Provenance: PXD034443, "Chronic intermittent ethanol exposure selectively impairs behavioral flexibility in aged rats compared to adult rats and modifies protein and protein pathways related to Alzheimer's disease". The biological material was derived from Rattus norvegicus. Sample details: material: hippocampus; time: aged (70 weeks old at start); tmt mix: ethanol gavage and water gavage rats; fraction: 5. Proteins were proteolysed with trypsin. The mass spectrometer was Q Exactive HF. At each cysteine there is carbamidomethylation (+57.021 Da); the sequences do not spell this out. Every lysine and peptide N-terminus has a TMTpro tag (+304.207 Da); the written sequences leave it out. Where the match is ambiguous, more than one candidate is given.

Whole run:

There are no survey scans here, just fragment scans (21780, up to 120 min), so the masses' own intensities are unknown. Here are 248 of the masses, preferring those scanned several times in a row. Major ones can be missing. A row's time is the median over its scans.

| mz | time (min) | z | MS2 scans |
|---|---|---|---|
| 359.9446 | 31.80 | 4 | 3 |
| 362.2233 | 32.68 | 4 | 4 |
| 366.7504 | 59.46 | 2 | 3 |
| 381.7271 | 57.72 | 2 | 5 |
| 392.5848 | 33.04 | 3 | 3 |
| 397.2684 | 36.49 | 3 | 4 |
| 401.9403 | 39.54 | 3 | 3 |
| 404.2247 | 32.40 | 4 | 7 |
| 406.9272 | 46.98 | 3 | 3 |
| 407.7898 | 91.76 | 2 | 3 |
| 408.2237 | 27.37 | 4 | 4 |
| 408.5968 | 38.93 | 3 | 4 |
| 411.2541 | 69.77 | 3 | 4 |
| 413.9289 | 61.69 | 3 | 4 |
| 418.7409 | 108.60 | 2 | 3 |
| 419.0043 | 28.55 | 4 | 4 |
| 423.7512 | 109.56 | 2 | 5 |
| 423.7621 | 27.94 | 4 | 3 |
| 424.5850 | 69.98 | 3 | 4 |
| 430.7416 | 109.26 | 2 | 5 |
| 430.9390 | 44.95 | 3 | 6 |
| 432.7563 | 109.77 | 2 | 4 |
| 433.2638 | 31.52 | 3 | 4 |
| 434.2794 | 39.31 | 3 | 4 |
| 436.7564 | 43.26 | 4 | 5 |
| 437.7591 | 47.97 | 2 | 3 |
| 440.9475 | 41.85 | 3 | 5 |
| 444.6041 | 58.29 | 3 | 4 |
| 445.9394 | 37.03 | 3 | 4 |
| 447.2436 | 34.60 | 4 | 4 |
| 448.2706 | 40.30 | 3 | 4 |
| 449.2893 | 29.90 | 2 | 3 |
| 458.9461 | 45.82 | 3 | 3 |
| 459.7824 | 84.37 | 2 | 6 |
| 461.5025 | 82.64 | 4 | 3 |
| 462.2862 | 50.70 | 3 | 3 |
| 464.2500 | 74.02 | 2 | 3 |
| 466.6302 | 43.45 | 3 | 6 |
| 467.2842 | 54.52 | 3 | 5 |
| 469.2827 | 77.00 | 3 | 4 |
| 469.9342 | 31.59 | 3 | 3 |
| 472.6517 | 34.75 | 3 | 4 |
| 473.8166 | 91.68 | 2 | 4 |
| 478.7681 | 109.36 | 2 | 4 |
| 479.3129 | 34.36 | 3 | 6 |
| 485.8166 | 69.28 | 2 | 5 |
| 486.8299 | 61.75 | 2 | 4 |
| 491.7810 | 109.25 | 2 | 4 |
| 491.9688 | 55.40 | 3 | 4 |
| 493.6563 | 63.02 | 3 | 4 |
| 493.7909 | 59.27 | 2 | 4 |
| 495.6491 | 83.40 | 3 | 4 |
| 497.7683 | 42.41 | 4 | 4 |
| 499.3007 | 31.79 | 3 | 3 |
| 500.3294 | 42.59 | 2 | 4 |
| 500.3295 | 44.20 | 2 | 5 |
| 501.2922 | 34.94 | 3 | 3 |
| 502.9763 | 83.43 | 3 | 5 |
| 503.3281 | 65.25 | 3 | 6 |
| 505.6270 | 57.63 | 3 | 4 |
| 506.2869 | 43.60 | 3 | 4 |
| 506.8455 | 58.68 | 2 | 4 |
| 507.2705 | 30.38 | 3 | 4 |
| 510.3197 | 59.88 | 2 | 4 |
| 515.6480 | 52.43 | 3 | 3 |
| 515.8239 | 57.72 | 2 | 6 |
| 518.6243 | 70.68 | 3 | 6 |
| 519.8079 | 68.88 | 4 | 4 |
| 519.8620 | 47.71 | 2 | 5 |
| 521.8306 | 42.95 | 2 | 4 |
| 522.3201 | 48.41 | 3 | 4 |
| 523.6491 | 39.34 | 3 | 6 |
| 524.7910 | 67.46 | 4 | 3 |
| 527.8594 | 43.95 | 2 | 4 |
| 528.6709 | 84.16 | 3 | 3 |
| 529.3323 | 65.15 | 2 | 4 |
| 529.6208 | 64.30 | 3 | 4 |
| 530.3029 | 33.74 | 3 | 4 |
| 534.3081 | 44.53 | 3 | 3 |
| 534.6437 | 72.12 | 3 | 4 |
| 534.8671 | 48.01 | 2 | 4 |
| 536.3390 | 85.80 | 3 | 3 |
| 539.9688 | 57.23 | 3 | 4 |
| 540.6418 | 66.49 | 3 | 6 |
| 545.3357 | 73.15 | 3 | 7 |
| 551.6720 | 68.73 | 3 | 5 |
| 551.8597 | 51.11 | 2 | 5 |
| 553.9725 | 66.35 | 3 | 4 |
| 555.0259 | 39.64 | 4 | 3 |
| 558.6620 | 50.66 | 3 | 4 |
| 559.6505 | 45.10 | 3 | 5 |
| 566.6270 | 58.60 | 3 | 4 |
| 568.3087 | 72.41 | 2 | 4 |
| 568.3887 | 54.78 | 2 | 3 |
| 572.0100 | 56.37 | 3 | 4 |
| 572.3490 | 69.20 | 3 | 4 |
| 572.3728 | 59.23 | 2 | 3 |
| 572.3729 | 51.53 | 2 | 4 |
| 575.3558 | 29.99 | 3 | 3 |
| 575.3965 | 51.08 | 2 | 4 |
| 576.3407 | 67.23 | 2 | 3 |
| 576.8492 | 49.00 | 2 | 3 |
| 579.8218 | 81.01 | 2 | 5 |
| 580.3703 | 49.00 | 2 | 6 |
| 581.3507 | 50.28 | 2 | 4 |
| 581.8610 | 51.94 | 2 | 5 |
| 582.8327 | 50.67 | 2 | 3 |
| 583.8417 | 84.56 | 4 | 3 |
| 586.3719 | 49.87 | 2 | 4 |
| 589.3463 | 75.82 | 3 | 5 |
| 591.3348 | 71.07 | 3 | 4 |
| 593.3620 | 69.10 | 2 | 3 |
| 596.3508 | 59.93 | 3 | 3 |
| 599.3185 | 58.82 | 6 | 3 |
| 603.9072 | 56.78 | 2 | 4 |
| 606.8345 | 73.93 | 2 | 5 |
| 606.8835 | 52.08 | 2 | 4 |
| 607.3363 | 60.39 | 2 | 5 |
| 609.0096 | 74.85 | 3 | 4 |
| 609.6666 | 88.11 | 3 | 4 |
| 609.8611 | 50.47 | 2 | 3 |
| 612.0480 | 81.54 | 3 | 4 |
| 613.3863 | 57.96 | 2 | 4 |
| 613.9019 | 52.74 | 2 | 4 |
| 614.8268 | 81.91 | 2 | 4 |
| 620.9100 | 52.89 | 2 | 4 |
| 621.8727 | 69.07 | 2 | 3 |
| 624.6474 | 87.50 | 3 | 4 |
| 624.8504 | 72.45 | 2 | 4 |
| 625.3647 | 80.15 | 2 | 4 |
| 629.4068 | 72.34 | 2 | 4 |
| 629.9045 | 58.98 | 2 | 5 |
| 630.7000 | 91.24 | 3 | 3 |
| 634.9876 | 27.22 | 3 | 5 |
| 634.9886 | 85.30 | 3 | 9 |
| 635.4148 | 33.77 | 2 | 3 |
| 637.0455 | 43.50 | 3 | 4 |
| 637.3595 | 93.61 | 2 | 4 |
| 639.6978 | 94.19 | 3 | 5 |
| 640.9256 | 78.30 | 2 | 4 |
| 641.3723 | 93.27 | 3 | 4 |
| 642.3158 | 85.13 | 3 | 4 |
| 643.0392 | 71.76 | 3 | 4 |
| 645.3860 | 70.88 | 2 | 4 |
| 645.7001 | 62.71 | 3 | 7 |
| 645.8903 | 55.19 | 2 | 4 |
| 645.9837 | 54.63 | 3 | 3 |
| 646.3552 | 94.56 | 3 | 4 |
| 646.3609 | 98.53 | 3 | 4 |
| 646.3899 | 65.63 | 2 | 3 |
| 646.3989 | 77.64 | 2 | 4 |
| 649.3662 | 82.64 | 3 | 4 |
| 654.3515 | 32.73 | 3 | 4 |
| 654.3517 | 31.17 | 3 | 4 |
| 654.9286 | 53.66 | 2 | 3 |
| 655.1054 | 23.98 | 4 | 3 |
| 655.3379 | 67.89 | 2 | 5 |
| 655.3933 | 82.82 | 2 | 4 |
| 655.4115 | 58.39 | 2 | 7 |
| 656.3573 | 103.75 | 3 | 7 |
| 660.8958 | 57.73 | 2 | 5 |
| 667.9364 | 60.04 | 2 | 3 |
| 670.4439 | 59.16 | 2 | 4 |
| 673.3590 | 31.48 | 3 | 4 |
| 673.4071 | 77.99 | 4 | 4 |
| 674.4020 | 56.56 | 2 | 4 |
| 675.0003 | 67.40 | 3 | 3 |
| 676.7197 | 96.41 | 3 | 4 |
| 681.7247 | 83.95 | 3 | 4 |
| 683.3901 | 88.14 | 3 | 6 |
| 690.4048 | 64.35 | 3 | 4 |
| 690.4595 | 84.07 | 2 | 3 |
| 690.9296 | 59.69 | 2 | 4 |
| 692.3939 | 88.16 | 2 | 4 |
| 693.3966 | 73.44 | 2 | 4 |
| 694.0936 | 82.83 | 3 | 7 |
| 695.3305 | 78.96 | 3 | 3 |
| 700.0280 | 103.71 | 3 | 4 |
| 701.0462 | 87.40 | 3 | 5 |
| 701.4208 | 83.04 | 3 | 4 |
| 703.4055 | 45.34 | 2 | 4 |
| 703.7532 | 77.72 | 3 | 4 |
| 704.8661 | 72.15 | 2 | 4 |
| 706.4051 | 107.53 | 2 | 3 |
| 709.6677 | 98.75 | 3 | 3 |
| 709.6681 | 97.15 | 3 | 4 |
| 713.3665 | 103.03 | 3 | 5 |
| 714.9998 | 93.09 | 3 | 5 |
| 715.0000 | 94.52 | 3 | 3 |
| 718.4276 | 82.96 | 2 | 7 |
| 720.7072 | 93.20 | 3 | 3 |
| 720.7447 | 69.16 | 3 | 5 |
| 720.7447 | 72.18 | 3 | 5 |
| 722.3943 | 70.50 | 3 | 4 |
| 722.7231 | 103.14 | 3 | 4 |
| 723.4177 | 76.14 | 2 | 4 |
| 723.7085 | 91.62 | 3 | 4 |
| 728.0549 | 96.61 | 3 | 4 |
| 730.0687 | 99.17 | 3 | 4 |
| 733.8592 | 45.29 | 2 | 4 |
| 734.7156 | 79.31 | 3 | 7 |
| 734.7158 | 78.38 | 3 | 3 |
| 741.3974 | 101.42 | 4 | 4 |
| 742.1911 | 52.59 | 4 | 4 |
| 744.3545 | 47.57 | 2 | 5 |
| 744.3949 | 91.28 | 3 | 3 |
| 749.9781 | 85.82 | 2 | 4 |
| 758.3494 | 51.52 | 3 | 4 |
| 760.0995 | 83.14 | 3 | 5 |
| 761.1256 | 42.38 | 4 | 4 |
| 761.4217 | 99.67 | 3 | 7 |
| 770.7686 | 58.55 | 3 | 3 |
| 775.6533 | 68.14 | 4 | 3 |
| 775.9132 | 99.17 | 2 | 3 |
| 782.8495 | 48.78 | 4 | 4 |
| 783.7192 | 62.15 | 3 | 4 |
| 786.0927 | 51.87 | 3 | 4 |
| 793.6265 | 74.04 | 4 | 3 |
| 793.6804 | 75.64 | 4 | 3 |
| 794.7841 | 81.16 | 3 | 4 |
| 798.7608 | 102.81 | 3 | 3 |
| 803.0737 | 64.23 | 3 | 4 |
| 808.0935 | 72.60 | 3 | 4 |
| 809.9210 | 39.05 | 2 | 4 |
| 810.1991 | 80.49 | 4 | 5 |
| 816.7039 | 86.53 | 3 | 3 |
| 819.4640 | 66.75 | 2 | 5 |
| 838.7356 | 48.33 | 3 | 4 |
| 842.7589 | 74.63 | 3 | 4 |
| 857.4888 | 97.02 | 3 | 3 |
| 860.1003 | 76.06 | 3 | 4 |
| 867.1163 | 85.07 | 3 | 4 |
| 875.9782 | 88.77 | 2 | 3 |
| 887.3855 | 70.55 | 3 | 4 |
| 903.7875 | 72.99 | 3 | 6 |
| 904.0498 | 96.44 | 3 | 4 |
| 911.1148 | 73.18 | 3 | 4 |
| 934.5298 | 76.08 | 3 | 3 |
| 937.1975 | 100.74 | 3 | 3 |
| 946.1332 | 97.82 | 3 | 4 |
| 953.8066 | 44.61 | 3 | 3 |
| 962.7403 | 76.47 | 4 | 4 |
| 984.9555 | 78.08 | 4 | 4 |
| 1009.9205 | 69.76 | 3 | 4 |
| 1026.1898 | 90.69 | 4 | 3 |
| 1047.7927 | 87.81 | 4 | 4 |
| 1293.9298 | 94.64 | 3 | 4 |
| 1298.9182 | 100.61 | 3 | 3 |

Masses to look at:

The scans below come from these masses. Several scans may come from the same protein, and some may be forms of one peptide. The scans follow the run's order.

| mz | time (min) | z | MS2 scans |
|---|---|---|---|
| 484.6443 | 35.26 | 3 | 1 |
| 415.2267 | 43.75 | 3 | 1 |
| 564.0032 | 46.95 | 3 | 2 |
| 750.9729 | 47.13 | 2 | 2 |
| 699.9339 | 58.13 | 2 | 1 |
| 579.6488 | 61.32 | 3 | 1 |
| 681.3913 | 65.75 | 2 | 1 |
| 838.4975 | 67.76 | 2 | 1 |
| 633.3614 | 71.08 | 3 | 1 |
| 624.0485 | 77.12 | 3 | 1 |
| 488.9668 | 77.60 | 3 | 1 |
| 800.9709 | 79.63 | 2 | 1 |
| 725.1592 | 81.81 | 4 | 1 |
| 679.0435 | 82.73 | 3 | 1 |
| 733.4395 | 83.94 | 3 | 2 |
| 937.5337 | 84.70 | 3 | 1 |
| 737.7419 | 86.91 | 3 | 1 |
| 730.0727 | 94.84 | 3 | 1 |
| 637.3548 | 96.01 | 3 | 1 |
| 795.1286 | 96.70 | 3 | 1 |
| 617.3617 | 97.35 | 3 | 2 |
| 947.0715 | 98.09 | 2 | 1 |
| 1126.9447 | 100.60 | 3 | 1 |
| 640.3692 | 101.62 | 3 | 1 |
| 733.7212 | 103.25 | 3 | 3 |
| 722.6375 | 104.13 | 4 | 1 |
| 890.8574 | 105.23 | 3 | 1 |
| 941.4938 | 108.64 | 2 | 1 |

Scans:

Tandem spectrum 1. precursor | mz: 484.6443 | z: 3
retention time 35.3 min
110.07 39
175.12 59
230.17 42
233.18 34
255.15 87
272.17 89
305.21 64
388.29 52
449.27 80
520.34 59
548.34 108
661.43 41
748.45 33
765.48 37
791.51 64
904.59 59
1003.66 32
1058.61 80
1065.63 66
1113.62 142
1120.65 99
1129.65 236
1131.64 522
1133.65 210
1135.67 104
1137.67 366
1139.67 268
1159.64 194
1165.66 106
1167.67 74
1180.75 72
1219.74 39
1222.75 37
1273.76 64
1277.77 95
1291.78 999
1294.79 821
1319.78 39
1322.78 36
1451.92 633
Candidates, best first:
1. GSVLSKPR (90%)
From: Potassium voltage-gated channel subfamily KQT member 2 (Kcnq2, O88943)
Fragment annotation: 175.12 is y1 | 255.15 is y2-NH3 | 272.17 is y2 | 305.21 is intact tag | 449.27 is b2 | 520.34 is a3 | 548.34 is b3 | 661.43 is b4 | 748.45 is b5 | 791.51 is y4 | 904.59 is y5 | 1003.66 is y6 | 1180.75 is b6 | 1451.92 is parent

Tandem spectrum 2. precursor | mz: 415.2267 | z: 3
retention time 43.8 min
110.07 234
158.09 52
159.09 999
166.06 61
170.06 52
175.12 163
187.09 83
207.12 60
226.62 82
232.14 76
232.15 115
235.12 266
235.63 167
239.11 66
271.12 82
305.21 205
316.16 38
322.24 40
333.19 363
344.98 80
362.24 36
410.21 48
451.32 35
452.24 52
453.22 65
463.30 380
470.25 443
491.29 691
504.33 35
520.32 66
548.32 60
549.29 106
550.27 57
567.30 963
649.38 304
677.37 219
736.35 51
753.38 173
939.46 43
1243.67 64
Candidates, best first:
1. WWPHTGR (99%)
From: Glutamate receptor ionotropic, delta-1 (Grid1, Q62640)
Fragment annotation: 110.07 is immonium H | 158.09 is y1-NH3 | 159.09 is immonium W | 175.12 is y1 | 207.12 is internal-PH-CO | 226.62 is y4-H2O²⁺ | 232.14 is y2 | 235.12 is internal-PH | 235.63 is y4²⁺ | 239.11 is internal-HT | 305.21 is intact tag | 316.16 is y3-NH3 | 333.19 is y3 | 452.24 is y4-H2O | 453.22 is y4-NH3 | 463.30 is a1 | 470.25 is y4 | 491.29 is b1 | 549.29 is y5-H2O | 550.27 is y5-NH3 | 567.30 is y5 | 649.38 is a2 | 677.37 is b2 | 736.35 is y6-NH3 | 753.38 is y6

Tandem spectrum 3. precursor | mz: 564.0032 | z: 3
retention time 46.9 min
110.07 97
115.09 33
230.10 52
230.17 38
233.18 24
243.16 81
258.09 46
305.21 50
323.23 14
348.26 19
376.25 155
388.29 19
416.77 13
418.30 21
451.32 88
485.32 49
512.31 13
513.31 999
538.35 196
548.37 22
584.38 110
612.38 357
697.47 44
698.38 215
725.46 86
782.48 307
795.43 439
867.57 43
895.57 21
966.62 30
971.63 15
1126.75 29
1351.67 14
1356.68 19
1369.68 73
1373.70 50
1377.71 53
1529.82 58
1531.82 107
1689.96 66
Candidates, best first:
1. AHVIGIPCSK (99%)
From: Oligodendrocyte-myelin glycoprotein (Omg, F7EYB9)
Fragment annotation: 110.07 is immonium H | 230.10 is internal-PC-CO | 258.09 is internal-PC | 305.21 is intact tag | 348.26 is a1 | 376.25 is b1 | 451.32 is y1 | 485.32 is a2 | 513.31 is b2 | 538.35 is y2 | 584.38 is a3 | 612.38 is b3 | 697.47 is a4 | 698.38 is y3 | 725.46 is b4 | 782.48 is b5 | 795.43 is y4 | 867.57 is a6 | 895.57 is b6

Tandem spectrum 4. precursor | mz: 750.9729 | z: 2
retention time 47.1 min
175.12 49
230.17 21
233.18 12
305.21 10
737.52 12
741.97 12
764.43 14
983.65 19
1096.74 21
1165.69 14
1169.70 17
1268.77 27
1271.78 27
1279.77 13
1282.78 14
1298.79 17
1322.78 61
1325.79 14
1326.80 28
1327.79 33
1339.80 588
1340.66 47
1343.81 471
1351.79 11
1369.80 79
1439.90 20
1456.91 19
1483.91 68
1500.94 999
Candidates, best first:
1. KFVLTER (90%)
From: ArfGAP with dual PH domains 1 (Adap1, A0A8I5ZRW6)
Fragment annotation: 175.12 is y1 | 305.21 is intact tag | 737.52 is b1 | 741.97 is parent-H2O²⁺ | 764.43 is y6 | 983.65 is b3 | 1096.74 is b4 | 1500.94 is parent

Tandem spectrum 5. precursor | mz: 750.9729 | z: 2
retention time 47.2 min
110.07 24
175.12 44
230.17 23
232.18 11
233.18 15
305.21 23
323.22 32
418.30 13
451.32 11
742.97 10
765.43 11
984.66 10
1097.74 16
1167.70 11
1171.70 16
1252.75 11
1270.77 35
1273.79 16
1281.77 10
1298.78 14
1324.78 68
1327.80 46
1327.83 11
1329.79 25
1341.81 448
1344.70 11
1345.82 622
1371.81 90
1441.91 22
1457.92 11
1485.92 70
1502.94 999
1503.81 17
Candidates, best first:
1. KFVLTER (60%)
From: ArfGAP with dual PH domains 1 (Adap1, A0A8I5ZRW6), if the peptide is right
Fragment annotation: 175.12 is y1 | 305.21 is intact tag

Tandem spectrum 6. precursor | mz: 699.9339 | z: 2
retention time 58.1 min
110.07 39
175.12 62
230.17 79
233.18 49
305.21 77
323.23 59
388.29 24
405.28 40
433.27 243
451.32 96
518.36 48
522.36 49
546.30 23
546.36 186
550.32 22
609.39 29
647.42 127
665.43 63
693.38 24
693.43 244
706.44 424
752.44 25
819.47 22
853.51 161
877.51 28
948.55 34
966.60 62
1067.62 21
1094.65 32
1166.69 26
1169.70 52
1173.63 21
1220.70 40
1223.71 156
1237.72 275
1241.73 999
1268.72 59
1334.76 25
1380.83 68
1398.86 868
Candidates, best first:
1. QIFPSAK (99%)
From: Glutamate receptor ionotropic, delta-1 (Grid1, Q62640)
Fragment annotation: 305.21 is intact tag | 405.28 is a1 | 433.27 is b1 | 451.32 is y1 | 518.36 is a2 | 522.36 is y2 | 546.36 is b2 | 609.39 is y3 | 665.43 is a3 | 693.43 is b3 | 706.44 is y4 | 853.51 is y5 | 877.51 is b5 | 948.55 is b6 | 966.60 is y6 | 1398.86 is parent

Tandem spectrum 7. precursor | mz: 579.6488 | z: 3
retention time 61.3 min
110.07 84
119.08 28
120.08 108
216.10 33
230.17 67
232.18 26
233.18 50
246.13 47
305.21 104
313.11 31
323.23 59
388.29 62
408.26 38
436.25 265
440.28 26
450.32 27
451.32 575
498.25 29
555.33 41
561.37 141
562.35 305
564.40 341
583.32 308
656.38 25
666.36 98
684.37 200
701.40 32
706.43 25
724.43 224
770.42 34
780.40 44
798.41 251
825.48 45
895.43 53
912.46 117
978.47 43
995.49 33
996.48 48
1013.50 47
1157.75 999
Candidates, best first:
1. MFTNNTCLK (99%)
From: HECT-type E3 ubiquitin transferase (Hecw2, D4ADD3)
Fragment annotation: 120.08 is immonium F | 216.10 is internal-TN | 305.21 is intact tag | 408.26 is a1 | 436.25 is b1 | 451.32 is y1 | 555.33 is a2 | 564.40 is y2 | 583.32 is b2 | 656.38 is a3 | 666.36 is b3-H2O | 684.37 is b3 | 724.43 is y3 | 770.42 is a4 | 780.40 is b4-H2O | 798.41 is b4 | 825.48 is y4 | 895.43 is b5-NH3 | 912.46 is b5 | 995.49 is b6-H2O | 996.48 is b6-NH3 | 1013.50 is b6

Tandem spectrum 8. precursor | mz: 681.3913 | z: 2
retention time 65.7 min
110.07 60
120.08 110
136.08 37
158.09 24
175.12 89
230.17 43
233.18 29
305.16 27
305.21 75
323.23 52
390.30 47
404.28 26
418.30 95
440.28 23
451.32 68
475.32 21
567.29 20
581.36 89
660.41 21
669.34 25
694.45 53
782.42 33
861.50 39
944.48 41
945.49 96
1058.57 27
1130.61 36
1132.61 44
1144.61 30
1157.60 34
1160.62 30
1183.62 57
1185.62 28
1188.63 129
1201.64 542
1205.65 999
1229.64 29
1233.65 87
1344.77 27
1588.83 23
Candidates, best first:
1. IYITGSTFR (99%)
From: Aa1018 (Vtn, Q7TQ11)
Fragment annotation: 120.08 is immonium F | 136.08 is immonium Y | 158.09 is y1-NH3 | 175.12 is y1 | 305.16 is y2-NH3 | 305.21 is intact tag | 390.30 is a1 | 418.30 is b1 | 567.29 is y5 | 581.36 is b2 | 694.45 is b3 | 944.48 is y8

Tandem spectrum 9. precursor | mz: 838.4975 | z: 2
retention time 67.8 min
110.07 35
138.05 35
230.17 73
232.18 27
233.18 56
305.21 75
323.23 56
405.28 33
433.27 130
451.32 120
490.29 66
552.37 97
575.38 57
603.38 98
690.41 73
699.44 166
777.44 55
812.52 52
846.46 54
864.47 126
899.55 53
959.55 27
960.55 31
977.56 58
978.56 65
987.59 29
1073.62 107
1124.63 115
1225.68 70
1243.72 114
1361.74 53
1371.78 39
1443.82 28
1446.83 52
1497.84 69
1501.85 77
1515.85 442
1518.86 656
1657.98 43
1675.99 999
Candidates, best first:
1. QGLSSSIFTK (99%)
From: Alpha-aminoadipic semialdehyde dehydrogenase (Aldh7a1, Q64057)
Fragment annotation: 305.21 is intact tag | 405.28 is a1 | 433.27 is b1 | 451.32 is y1 | 490.29 is b2 | 552.37 is y2 | 575.38 is a3 | 603.38 is b3 | 690.41 is b4 | 699.44 is y3 | 777.44 is b5 | 812.52 is y4 | 846.46 is b6-H2O | 864.47 is b6 | 899.55 is y5 | 959.55 is b7-H2O | 960.55 is b7-H2O M+1 | 977.56 is b7 | 978.56 is b7 M+1 | 1073.62 is y7 | 1124.63 is b8 | 1225.68 is b9 | 1243.72 is y9 | 1675.99 is parent

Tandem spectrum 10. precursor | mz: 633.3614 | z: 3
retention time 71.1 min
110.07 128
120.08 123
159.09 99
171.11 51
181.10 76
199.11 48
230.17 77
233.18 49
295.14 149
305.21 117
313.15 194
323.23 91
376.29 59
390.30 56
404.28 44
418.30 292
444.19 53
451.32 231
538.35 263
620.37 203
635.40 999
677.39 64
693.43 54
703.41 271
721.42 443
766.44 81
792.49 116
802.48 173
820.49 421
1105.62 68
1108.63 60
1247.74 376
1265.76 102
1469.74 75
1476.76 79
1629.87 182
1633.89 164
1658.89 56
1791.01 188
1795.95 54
Candidates, best first:
1. LW[Oxidation]TVPTNMPSK (90%)
From: Oligodendrocyte-myelin glycoprotein (Omg, F7EYB9)
Fragment annotation: 159.09 is immonium W | 171.11 is internal-PT-CO | 181.10 is internal-PT-H2O | 199.11 is internal-PT | 295.14 is internal-PTN-H2O | 305.21 is intact tag | 313.15 is internal-PTN | 390.30 is a1 | 418.30 is b1 | 444.19 is internal-PTNM | 451.32 is y1 | 538.35 is y2 | 620.37 is b2 | 635.40 is y3 | 693.43 is a3 | 703.41 is b3-H2O | 721.42 is b3 | 766.44 is y4 | 792.49 is a4 | 802.48 is b4-H2O | 820.49 is b4

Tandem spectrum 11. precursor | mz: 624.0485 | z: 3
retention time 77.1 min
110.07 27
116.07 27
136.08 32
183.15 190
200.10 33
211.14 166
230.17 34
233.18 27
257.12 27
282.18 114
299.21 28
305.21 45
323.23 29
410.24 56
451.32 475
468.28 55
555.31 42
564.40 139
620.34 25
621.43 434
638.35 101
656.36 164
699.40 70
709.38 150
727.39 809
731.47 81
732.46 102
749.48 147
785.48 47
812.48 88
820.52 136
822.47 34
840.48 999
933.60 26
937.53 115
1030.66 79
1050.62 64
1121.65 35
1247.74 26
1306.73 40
Candidates, best first:
1. YSTALPLAQGIK (99%)
From: Alpha-aminoadipic semialdehyde dehydrogenase (Aldh7a1, Q64057)
Fragment annotation: 136.08 is immonium Y | 183.15 is internal-LP-CO | 200.10 is internal-AQ | 211.14 is internal-LP | 257.12 is internal-AQG | 282.18 is internal-ALP | 305.21 is intact tag | 410.24 is internal-PLAQ | 451.32 is y1 | 468.28 is b1 | 555.31 is b2 | 564.40 is y2 | 621.43 is y3 | 638.35 is b3-H2O | 656.36 is b3 | 699.40 is a4 | 709.38 is b4-H2O | 727.39 is b4 | 731.47 is y4-H2O | 732.46 is y4-NH3 | 749.48 is y4 | 812.48 is a5 | 820.52 is y5 | 822.47 is b5-H2O | 840.48 is b5 | 933.60 is y6 | 937.53 is b6 | 1030.66 is y7 | 1050.62 is b7 | 1121.65 is b8 | 1306.73 is b10

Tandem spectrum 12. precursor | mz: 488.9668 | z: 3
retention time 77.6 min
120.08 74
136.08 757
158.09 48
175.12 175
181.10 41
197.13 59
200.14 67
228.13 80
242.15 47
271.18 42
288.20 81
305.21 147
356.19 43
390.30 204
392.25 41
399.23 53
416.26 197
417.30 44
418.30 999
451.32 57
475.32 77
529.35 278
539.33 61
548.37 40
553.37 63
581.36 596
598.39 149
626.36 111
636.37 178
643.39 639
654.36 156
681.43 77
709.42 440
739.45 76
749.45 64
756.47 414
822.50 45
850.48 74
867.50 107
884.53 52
Candidates, best first:
1. IYQLNIQIR (99%)
From: DENN domain-containing protein 5A (Dennd5a, G3V7Q0)
Fragment annotation: 136.08 is immonium Y | 158.09 is y1-NH3 | 175.12 is y1 | 200.14 is internal-LN-CO | 228.13 is internal-LN | 242.15 is internal-QL | 271.18 is y2-NH3 | 288.20 is y2 | 305.21 is intact tag | 356.19 is internal-QLN | 390.30 is a1 | 399.23 is y3-NH3 | 416.26 is y3 | 418.30 is b1 | 529.35 is y4 | 553.37 is a2 | 581.36 is b2 | 626.36 is y5-NH3 | 643.39 is y5 | 681.43 is a3 | 709.42 is b3 | 739.45 is y6-NH3 | 756.47 is y6 | 822.50 is b4 | 867.50 is y7-NH3 | 884.53 is y7

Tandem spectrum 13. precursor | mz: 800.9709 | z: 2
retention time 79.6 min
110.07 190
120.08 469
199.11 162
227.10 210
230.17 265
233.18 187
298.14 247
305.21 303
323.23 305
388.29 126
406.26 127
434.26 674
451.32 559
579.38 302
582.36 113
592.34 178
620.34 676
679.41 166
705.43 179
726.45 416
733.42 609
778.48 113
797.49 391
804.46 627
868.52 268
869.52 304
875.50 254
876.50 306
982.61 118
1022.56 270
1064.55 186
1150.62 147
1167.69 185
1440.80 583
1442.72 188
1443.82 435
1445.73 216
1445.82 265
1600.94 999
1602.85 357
Candidates, best first:
1. EWIAAFQK (99%)
From: ArfGAP with dual PH domains 1 (Adap1, A0A8I5ZRW6)
Fragment annotation: 120.08 is immonium F | 305.21 is intact tag | 406.26 is a1 | 434.26 is b1 | 451.32 is y1 | 579.38 is y2 | 592.34 is a2 | 620.34 is b2 | 705.43 is a3 | 726.45 is y3 | 733.42 is b3 | 797.49 is y4 | 804.46 is b4 | 868.52 is y5 | 875.50 is b5 | 1022.56 is b6 | 1150.62 is b7 | 1167.69 is y7 | 1600.94 is parent

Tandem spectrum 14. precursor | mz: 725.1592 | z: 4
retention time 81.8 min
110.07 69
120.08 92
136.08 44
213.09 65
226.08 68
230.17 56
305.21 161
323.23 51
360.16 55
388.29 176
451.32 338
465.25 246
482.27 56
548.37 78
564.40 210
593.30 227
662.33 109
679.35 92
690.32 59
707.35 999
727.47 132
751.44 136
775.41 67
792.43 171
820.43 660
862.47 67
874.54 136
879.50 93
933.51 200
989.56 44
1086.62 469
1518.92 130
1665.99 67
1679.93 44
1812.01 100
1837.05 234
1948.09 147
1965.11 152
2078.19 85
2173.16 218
Candidates, best first:
1. CQNILQGNFKPDFYLK (99%)
From: Cytokine-like nuclear factor N-PAC (Glyr1, Q5RKH0)
Fragment annotation: 120.08 is immonium F | 136.08 is immonium Y | 213.09 is internal-PD | 305.21 is intact tag | 360.16 is internal-PDF | 451.32 is y1 | 465.25 is b1 | 564.40 is y2 | 593.30 is b2 | 679.35 is a3 | 690.32 is b3-NH3 | 707.35 is b3 | 727.47 is y3 | 751.44 is y7-NH3²⁺ | 792.43 is a4 | 820.43 is b4 | 874.54 is y4 | 933.51 is b5 | 989.56 is y5 | 1086.62 is y6 | 1518.92 is y7 | 1665.99 is y8 | 1812.01 is b10 | 1837.05 is y10 | 1948.09 is y11-NH3 | 1965.11 is y11 | 2078.19 is y12

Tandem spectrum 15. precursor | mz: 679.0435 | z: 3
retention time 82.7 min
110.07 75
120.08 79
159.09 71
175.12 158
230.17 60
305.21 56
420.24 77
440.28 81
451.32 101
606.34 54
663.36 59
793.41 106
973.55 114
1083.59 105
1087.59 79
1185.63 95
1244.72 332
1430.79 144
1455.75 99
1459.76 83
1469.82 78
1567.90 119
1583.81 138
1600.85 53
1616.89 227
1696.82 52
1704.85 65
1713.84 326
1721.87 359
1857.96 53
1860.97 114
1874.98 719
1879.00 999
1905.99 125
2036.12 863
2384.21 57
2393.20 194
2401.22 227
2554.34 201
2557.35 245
Candidates, best first: unknown

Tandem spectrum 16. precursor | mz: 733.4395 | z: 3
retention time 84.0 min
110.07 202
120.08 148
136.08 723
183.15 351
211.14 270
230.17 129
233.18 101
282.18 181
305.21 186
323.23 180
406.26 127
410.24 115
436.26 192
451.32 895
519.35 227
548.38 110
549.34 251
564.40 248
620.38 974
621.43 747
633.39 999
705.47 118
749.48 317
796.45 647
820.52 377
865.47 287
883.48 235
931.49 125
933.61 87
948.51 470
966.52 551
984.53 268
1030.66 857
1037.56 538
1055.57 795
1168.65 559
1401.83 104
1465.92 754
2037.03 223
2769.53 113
Relative to scan 11, the neutral mass is about 328.17 Da heavier. Shared peaks include that scan's y1, y2, y3, y4, y5, y6 and y7. Shifted by that mass: that scan's b1 to 796.45 (b4 here), b2 to 883.48 (b5 here), b3 to 984.53 (b6 here), b4 to 1055.57 (b7 here), b5 to 1168.65 (b8 here).
Candidates, best first:
1. TINYSTALPLAQGIK (99%)
From: Alpha-aminoadipic semialdehyde dehydrogenase (Aldh7a1, Q64057)
Fragment annotation: 136.08 is immonium Y | 183.15 is internal-LP-CO | 211.14 is internal-LP | 282.18 is internal-ALP | 305.21 is intact tag | 406.26 is b1 | 410.24 is internal-PLAQ | 451.32 is y1 | 519.35 is b2 | 564.40 is y2 | 621.43 is y3 | 633.39 is b3 | 749.48 is y4 | 796.45 is b4 | 820.52 is y5 | 865.47 is b5-H2O | 883.48 is b5 | 933.61 is y6 | 966.52 is b6-H2O | 984.53 is b6 | 1030.66 is y7 | 1037.56 is b7-H2O | 1055.57 is b7 | 1168.65 is b8

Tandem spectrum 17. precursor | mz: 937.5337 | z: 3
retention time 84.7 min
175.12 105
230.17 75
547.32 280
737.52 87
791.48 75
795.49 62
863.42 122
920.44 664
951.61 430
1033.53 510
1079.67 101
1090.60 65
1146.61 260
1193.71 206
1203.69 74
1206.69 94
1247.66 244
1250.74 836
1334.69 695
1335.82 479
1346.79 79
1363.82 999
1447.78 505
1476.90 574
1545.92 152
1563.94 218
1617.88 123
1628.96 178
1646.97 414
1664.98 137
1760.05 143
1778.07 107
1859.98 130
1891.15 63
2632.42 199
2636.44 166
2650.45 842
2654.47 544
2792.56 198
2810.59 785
Candidates, best first:
1. KVDQNGIISTLLGSNDLTSAR (99%)
From: Teneurin transmembrane protein 3 (Tenm3, A0ABK0M886)
Fragment annotation: 175.12 is y1 | 547.32 is y5 | 737.52 is b1 | 863.42 is y8 | 920.44 is y9 | 951.61 is b3 | 1033.53 is y10 | 1079.67 is b4 | 1146.61 is y11 | 1193.71 is b5 | 1247.66 is y12 | 1250.74 is b6 | 1334.69 is y13 | 1335.82 is a7 | 1346.79 is b7-NH3 | 1363.82 is b7 | 1447.78 is y14 | 1476.90 is b8 | 1545.92 is b9-H2O | 1563.94 is b9 | 1617.88 is y16 | 1646.97 is b10-H2O | 1664.98 is b10 | 1760.05 is b11-H2O | 1778.07 is b11 | 1859.98 is y18 | 1891.15 is b12 | 2810.59 is parent

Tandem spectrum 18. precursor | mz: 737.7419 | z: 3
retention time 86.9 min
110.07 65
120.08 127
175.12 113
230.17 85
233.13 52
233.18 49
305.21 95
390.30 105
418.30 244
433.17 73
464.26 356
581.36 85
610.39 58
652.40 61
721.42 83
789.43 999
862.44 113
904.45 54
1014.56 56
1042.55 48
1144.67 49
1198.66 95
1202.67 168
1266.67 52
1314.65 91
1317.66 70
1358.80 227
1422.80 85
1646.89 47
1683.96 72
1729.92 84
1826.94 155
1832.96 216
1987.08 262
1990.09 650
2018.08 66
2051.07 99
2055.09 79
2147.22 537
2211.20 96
Candidates, best first:
1. LM[Oxidation]YFKDPLDAFAR (99%)
From: ArfGAP with dual PH domains 1 (Adap1, A0A8I5ZRW6)
Fragment annotation: 120.08 is immonium F | 175.12 is y1 | 305.21 is intact tag | 390.30 is a1 | 418.30 is b1 | 464.26 is y4 | 789.43 is y7 | 904.45 is y8 | 1358.80 is b6-CH4SO | 1422.80 is b6 | 1646.89 is y11 | 1683.96 is b9-CH4SO | 1729.92 is y12-CH4SO | 2211.20 is parent

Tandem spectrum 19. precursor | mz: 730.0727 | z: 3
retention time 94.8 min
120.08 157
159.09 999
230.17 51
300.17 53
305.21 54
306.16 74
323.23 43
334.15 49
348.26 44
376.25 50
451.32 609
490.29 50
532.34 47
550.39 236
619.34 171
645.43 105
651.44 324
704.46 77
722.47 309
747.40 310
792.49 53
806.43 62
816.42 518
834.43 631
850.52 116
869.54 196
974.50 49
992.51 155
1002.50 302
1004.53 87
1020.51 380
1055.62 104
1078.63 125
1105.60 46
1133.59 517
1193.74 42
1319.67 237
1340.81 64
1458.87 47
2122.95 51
Candidates, best first:
1. AGGEQSWLWFATVK (99%)
From: Teneurin transmembrane protein 3 (Tenm3, A0ABK0M886)
Fragment annotation: 120.08 is immonium F | 159.09 is immonium W | 300.17 is internal-WL | 305.21 is intact tag | 306.16 is internal-WF-CO | 334.15 is internal-WF | 348.26 is a1 | 376.25 is b1 | 451.32 is y1 | 490.29 is b3 | 550.39 is y2 | 619.34 is b4 | 651.44 is y3 | 704.46 is y4-H2O | 722.47 is y4 | 747.40 is b5 | 806.43 is a6 | 816.42 is b6-H2O | 834.43 is b6 | 869.54 is y5 | 992.51 is a7 | 1002.50 is b7-H2O | 1020.51 is b7 | 1055.62 is y6 | 1105.60 is a8 | 1133.59 is b8 | 1319.67 is b9

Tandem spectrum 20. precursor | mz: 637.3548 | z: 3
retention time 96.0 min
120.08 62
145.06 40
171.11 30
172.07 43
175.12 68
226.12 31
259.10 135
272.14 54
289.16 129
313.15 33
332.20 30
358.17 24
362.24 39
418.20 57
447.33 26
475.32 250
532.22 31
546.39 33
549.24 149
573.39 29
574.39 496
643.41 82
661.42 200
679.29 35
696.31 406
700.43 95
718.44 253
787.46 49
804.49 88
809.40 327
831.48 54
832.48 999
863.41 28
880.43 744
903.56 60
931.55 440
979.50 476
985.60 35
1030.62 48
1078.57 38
Candidates, best first:
1. GLVSGNVVALFMENR (99%)
From: Arachidonate--CoA ligase (Slc27a4, A6JTS4)
Fragment annotation: 120.08 is immonium F | 145.06 is internal-SG | 171.11 is internal-VA | 172.07 is internal-GN | 175.12 is y1 | 259.10 is internal-SGN | 272.14 is y2-NH3 | 289.16 is y2 | 332.20 is internal-ALF | 358.17 is internal-VSGN | 362.24 is b1 | 418.20 is y3 | 447.33 is a2 | 475.32 is b2 | 532.22 is y4-NH3 | 546.39 is a3 | 549.24 is y4 | 574.39 is b3 | 643.41 is b4-H2O | 661.42 is b4 | 679.29 is y5-NH3 | 696.31 is y5 | 700.43 is b5-H2O | 718.44 is b5 | 804.49 is a6 | 809.40 is y6 | 832.48 is b6 | 863.41 is y7-NH3 | 880.43 is y7 | 903.56 is a7 | 931.55 is b7 | 979.50 is y8 | 1030.62 is b8 | 1078.57 is y9

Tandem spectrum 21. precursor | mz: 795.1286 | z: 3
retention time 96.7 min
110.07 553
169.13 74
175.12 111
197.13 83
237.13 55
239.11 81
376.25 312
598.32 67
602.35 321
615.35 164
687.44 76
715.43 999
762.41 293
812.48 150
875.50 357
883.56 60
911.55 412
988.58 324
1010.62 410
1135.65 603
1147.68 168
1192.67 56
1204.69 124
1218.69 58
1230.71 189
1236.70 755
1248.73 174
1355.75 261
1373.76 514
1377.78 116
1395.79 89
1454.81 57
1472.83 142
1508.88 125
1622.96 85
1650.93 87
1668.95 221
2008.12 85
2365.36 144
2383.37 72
Candidates, best first:
1. APELPVVHTFLLFPTIER (99%)
From: Lipid droplet-associated hydrolase (Ldah, Q5HZX7)
Fragment annotation: 110.07 is immonium H | 169.13 is internal-PV-CO | 175.12 is y1 | 197.13 is internal-PV | 237.13 is internal-VH | 239.11 is internal-HT | 376.25 is b1 | 598.32 is y5-NH3 | 602.35 is b3 | 615.35 is y5 | 687.44 is a4 | 715.43 is b4 | 762.41 is y6 | 812.48 is b5 | 875.50 is y7 | 883.56 is a6 | 911.55 is b6 | 988.58 is y8 | 1010.62 is b7 | 1135.65 is y9 | 1147.68 is b8 | 1218.69 is y10-H2O | 1230.71 is b9-H2O | 1236.70 is y10 | 1248.73 is b9 | 1355.75 is y11-H2O | 1373.76 is y11 | 1377.78 is b10-H2O | 1395.79 is b10 | 1454.81 is y12-H2O | 1472.83 is y12 | 1508.88 is b11 | 1650.93 is y14-H2O | 1668.95 is y14 | 2008.12 is y17 | 2383.37 is parent

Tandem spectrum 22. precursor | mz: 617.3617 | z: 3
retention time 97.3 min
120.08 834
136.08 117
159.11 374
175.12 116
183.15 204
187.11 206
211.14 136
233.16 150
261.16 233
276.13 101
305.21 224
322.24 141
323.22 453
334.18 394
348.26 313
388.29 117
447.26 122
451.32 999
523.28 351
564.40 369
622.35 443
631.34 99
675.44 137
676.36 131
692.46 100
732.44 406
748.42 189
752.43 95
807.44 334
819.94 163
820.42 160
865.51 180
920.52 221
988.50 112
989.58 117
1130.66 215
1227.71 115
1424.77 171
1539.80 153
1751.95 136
Candidates, best first:
1. QESVLGSIPLLSFR (90%)
From: Pleckstrin homology domain containing A6 (Plekha6, A0A8I6AI30)
Fragment annotation: 120.08 is immonium F | 175.12 is y1 | 305.21 is intact tag | 631.34 is b3-H2O | 732.44 is y6 | 748.42 is b4 | 989.58 is y9

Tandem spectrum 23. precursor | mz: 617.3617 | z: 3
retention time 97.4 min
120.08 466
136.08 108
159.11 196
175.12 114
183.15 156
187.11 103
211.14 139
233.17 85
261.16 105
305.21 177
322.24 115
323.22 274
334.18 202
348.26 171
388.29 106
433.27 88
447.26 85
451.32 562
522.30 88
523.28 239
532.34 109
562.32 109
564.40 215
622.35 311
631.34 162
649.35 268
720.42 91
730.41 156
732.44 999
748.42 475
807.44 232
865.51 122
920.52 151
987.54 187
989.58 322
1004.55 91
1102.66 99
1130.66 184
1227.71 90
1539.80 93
Same precursor as scan 22 and at about the same time. Shared peaks include that scan's b4, y1, y6 and y9.
Candidates, best first:
1. QESVLGSIPLLSFR (99%)
From: Pleckstrin homology domain containing A6 (Plekha6, A0A8I6AI30)
Fragment annotation: 120.08 is immonium F | 159.11 is internal-SV-CO | 175.12 is y1 | 183.15 is internal-IP-CO | 187.11 is internal-SV | 211.14 is internal-IP | 305.21 is intact tag | 433.27 is b1 | 522.30 is y4 | 562.32 is b2 | 631.34 is b3-H2O | 649.35 is b3 | 720.42 is a4 | 730.41 is b4-H2O | 732.44 is y6 | 748.42 is b4 | 987.54 is b7-H2O | 989.58 is y9 | 1102.66 is y10

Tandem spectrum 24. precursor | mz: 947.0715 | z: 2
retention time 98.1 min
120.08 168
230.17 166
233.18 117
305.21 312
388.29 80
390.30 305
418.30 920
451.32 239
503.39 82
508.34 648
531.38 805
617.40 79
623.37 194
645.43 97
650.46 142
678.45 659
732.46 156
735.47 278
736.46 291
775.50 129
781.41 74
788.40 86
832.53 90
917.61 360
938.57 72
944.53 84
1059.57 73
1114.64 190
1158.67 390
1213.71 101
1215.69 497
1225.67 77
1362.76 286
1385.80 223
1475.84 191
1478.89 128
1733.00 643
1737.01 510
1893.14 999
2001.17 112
Candidates, best first:
1. LLFGPLPDLDGK (99%)
From: ATP-binding cassette sub-family A member 2 (Abca2, Q9ESR9)
Fragment annotation: 120.08 is immonium F | 305.21 is intact tag | 390.30 is a1 | 418.30 is b1 | 451.32 is y1 | 503.39 is a2 | 508.34 is y2 | 531.38 is b2 | 623.37 is y3 | 650.46 is a3 | 678.45 is b3 | 735.47 is b4 | 832.53 is b5 | 1158.67 is y8 | 1215.69 is y9 | 1362.76 is y10 | 1385.80 is b10 | 1475.84 is y11 | 1893.14 is parent

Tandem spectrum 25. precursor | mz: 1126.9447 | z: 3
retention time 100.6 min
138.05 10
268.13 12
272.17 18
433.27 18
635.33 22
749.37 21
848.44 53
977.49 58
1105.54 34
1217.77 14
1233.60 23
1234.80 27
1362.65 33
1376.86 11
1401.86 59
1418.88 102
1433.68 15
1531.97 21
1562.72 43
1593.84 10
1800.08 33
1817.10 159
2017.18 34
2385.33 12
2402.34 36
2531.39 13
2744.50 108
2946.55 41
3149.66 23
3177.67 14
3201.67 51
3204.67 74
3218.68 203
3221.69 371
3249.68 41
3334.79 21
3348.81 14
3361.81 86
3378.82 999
Candidates, best first:
1. QSDNVEQQEAEPSTLPSPLGLLSLLRPR (99%)
From: ATP-binding cassette sub-family A member 2 (Abca2, Q9ESR9)
Fragment annotation: 272.17 is y2 | 433.27 is b1 | 635.33 is b3 | 749.37 is b4 | 848.44 is b5 | 977.49 is b6 | 1105.54 is b7 | 1217.77 is y11-NH3 | 1233.60 is b8 | 1234.80 is y11 | 1362.65 is b9 | 1401.86 is y13-NH3 | 1418.88 is y13 | 1433.68 is b10 | 1531.97 is y14 | 1562.72 is b11 | 1800.08 is y17-NH3 | 1817.10 is y17 | 2017.18 is y19 | 2385.33 is y22-NH3 | 2402.34 is y22 | 2531.39 is y23 | 2744.50 is y25 | 2946.55 is y27 | 3378.82 is parent

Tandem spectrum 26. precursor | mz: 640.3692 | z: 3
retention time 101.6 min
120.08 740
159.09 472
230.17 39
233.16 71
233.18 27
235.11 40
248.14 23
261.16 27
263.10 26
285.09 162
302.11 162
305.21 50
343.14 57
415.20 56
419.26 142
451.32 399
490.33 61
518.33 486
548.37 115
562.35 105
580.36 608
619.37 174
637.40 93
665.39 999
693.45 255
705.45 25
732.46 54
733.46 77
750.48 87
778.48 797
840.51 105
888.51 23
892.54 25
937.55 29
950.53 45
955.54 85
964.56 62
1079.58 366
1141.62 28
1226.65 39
Candidates, best first:
1. NVFIWDFLEK (99%)
From: DENN domain-containing protein 5A (Dennd5a, G3V7Q0)
Fragment annotation: 120.08 is immonium F | 159.09 is immonium W | 233.16 is internal-FI-CO | 235.11 is internal-DF-CO | 261.16 is internal-FI | 263.10 is internal-DF | 302.11 is internal-WD | 305.21 is intact tag | 415.20 is internal-IWD | 419.26 is b1 | 451.32 is y1 | 490.33 is a2 | 518.33 is b2 | 562.35 is y2-H2O | 580.36 is y2 | 637.40 is a3 | 665.39 is b3 | 693.45 is y3 | 750.48 is a4 | 778.48 is b4 | 840.51 is y4 | 955.54 is y5 | 964.56 is b5 | 1079.58 is b6 | 1141.62 is y6 | 1226.65 is b7

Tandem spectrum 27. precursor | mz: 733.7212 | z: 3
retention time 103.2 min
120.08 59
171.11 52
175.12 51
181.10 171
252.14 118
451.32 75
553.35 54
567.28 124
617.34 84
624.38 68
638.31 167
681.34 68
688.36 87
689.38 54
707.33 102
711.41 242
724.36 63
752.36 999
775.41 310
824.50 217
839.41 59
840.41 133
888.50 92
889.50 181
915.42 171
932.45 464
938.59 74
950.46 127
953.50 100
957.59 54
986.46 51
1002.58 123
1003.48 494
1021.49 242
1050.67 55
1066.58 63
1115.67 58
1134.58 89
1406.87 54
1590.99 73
Candidates, best first:
1. DM[Oxidation]ANPTALLLSAVMM[Dioxidation]LR (55%)
2. DM[Oxidation]ANPTALLLSAVM[Dioxidation]MLR (35%)
Positional isomers that this scan does not fully resolve.
From: Isocitrate dehydrogenase [NAD] subunit alpha, mitochondrial (Idh3a, Q99NA5)
Fragment annotation, taking the likeliest candidate: 171.11 is internal-AV | 175.12 is y1 | 567.28 is b2 | 638.31 is b3 | 681.34 is y5 | 688.36 is b4-CH4SO | 724.36 is a4 | 752.36 is b4 | 839.41 is y7 | 932.45 is b6-H2O | 950.46 is b6 | 1003.48 is b7-H2O | 1021.49 is b7 | 1134.58 is b8

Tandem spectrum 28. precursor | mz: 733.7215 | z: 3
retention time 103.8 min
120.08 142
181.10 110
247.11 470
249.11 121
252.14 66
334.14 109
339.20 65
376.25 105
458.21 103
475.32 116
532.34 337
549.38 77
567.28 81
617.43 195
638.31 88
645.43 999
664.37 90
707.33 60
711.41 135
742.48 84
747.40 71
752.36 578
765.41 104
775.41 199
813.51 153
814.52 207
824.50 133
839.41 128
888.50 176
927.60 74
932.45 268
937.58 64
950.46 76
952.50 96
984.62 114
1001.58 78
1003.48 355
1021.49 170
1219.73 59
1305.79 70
Candidates, best first:
1. DM[Oxidation]ANPTALLLSAVMM[Dioxidation]LR (20%)
2. DM[Oxidation]ANPTALLLSAVM[Dioxidation]MLR (15%)
Positional isomers that this scan does not fully resolve.
From: Isocitrate dehydrogenase [NAD] subunit alpha, mitochondrial (Idh3a, Q99NA5), if the peptide is right
Fragment annotation, taking the likeliest candidate: 567.28 is b2 | 638.31 is b3 | 752.36 is b4 | 839.41 is y7 | 932.45 is b6-H2O | 950.46 is b6 | 952.50 is y8 | 1003.48 is b7-H2O | 1021.49 is b7

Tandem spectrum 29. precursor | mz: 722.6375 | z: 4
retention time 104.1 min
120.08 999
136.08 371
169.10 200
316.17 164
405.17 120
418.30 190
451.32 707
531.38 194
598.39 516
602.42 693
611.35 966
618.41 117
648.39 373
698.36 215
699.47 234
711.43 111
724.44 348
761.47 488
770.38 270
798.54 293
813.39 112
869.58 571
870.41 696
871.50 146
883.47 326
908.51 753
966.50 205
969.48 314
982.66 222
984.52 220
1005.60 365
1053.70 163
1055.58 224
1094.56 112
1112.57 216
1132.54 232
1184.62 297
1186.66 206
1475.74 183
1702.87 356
Candidates, best first:
1. LLAPVALACGIDGSLYVGDFNYVR (99%)
From: Teneurin transmembrane protein 3 (Tenm3, A0ABK0M886)
Fragment annotation: 120.08 is immonium F | 136.08 is immonium Y | 169.10 is internal-AP | 418.30 is b1 | 531.38 is b2 | 602.42 is b3 | 698.36 is y5 | 699.47 is b4 | 798.54 is b5 | 813.39 is y6 | 869.58 is b6 | 870.41 is y7 | 969.48 is y8 | 982.66 is b7 | 1053.70 is b8 | 1132.54 is y9

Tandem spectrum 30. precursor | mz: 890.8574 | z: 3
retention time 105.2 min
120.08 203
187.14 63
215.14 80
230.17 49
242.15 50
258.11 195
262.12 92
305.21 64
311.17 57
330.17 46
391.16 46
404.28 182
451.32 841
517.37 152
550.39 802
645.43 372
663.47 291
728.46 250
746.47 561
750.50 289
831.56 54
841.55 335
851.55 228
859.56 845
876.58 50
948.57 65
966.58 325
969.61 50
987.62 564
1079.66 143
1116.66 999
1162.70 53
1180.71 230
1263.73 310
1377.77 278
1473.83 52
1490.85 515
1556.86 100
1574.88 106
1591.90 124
Candidates, best first:
1. VLQTLQEFNITLDTSLVK (99%)
From: DENN domain-containing protein 5A (Dennd5a, G3V7Q0)
Fragment annotation: 120.08 is immonium F | 187.14 is internal-TL-CO | 215.14 is internal-TL | 242.15 is internal-LQ | 258.11 is internal-QE | 262.12 is internal-FN | 305.21 is intact tag | 330.17 is internal-TLD | 391.16 is internal-EFN | 404.28 is b1 | 451.32 is y1 | 517.37 is b2 | 550.39 is y2 | 645.43 is b3 | 663.47 is y3 | 728.46 is b4-H2O | 746.47 is b4 | 750.50 is y4 | 831.56 is a5 | 841.55 is b5-H2O | 851.55 is y5 | 859.56 is b5 | 948.57 is y6-H2O | 966.58 is y6 | 969.61 is b6-H2O | 987.62 is b6 | 1079.66 is y7 | 1116.66 is b7 | 1162.70 is y8-H2O | 1180.71 is y8 | 1263.73 is b8 | 1377.77 is b9 | 1473.83 is b10-NH3 | 1490.85 is b10 | 1574.88 is b11-NH3 | 1591.90 is b11

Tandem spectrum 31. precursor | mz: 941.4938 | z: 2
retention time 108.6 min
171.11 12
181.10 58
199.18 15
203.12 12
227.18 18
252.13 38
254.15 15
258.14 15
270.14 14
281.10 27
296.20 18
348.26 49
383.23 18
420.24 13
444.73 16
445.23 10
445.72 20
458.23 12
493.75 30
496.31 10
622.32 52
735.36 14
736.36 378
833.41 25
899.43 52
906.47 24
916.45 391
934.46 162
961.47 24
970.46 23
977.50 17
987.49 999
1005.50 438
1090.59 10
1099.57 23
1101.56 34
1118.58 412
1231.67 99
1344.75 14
Candidates, best first:
1. DMANPTALLLSAVMM (99%)
From: Isocitrate dehydrogenase [NAD] subunit alpha, mitochondrial (Idh3a, Q99NA5)
Fragment annotation: 171.11 is internal-AV | 199.18 is internal-LL-CO | 227.18 is internal-LL | 252.13 is internal-PTA-H2O | 258.14 is internal-SAV | 270.14 is internal-PTA | 281.10 is y2 | 383.23 is internal-PTAL | 420.24 is b1 | 496.31 is internal-PTALL | 622.32 is b3 | 736.36 is b4 | 833.41 is b5 | 906.47 is a6 | 916.45 is b6-H2O | 934.46 is b6 | 977.50 is a7 | 987.49 is b7-H2O | 1005.50 is b7 | 1090.59 is a8 | 1101.56 is b8-NH3 | 1118.58 is b8 | 1231.67 is b9 | 1344.75 is b10

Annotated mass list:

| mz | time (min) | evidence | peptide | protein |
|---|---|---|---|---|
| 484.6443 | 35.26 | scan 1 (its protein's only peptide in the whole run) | GSVLSKPR | Kcnq2 (rests on one peptide) |
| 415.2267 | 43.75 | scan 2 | WWPHTGR | Grid1 |
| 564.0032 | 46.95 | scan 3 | AHVIGIPCSK | Omg |
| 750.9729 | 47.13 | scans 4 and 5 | KFVLTER | Adap1 |
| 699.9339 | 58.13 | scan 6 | QIFPSAK | Grid1 |
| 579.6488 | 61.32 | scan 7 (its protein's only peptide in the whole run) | MFTNNTCLK | Hecw2 (rests on one peptide) |
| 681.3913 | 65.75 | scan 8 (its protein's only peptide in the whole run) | IYITGSTFR | Vtn (rests on one peptide) |
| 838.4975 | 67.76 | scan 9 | QGLSSSIFTK | Aldh7a1 |
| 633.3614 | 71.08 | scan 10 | LW[Oxidation]TVPTNMPSK | Omg |
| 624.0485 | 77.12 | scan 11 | YSTALPLAQGIK | Aldh7a1 |
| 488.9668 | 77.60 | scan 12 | IYQLNIQIR | Dennd5a |
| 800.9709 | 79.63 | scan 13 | EWIAAFQK | Adap1 |
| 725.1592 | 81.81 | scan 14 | CQNILQGNFKPDFYLK | Glyr1 |
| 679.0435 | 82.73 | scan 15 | not assigned | - |
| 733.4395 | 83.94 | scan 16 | TINYSTALPLAQGIK | Aldh7a1 |
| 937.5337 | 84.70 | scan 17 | KVDQNGIISTLLGSNDLTSAR | Tenm3 |
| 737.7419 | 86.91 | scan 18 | LM[Oxidation]YFKDPLDAFAR | Adap1 |
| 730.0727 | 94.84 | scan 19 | AGGEQSWLWFATVK | Tenm3 |
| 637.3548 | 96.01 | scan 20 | GLVSGNVVALFMENR | Slc27a4 |
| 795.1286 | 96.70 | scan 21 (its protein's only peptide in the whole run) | APELPVVHTFLLFPTIER | Ldah (rests on one peptide) |
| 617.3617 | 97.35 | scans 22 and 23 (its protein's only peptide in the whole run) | QESVLGSIPLLSFR | Plekha6 (rests on one peptide) |
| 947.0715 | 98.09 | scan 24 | LLFGPLPDLDGK | Abca2 |
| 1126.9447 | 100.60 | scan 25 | QSDNVEQQEAEPSTLPSPLGLLSLLRPR | Abca2 |
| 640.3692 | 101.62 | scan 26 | NVFIWDFLEK | Dennd5a |
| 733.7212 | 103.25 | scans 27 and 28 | DM[Oxidation]ANPTALLLSAVMM[Dioxidation]LR (site uncertain) | Idh3a |
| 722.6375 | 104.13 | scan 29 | LLAPVALACGIDGSLYVGDFNYVR | Tenm3 |
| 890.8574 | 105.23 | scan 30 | VLQTLQEFNITLDTSLVK | Dennd5a |
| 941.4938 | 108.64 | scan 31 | DMANPTALLLSAVMM | Idh3a |

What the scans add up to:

- Scans 2 and 6: 2 peptides of Glutamate receptor ionotropic, delta-1 (Grid1, Q62640). These scans cover residues 283-289 and 804-810 of its 1009 residues.
- Scans 3 and 10: 2 peptides of Oligodendrocyte-myelin glycoprotein (Omg, F7EYB9). These scans cover residues 161-171 and 250-259 of its 443 residues.
- Scans 4, 13 and 18: 3 peptides of ArfGAP with dual PH domains 1 (Adap1, A0A8I5ZRW6). These scans cover residues 200-206, 332-344 and 396-403 of its 424 residues. Scan 5 may belong here too.
- Scans 9, 11 and 16: 3 peptides of Alpha-aminoadipic semialdehyde dehydrogenase (Aldh7a1, Q64057). These scans cover residues 453-462 and 523-537 of its 539 residues.
- Scans 12, 26 and 30: 3 peptides of DENN domain-containing protein 5A (Dennd5a, G3V7Q0). These scans cover residues 509-517, 1163-1172 and 1266-1283 of its 1287 residues.
- Scans 17, 19 and 29: 3 peptides of Teneurin transmembrane protein 3 (Tenm3, A0ABK0M886). These scans cover residues 1186-1209, 1328-1348 and 2501-2514 of its 2720 residues.
- Scans 24 and 25: 2 peptides of ATP-binding cassette sub-family A member 2 (Abca2, Q9ESR9). These scans cover residues 192-203 and 2365-2392 of its 2434 residues.
- Scans 27 and 31: 2 peptides of Isocitrate dehydrogenase [NAD] subunit alpha, mitochondrial (Idh3a, Q99NA5). These scans cover residues 300-316 of its 366 residues. Scan 28 may belong here too.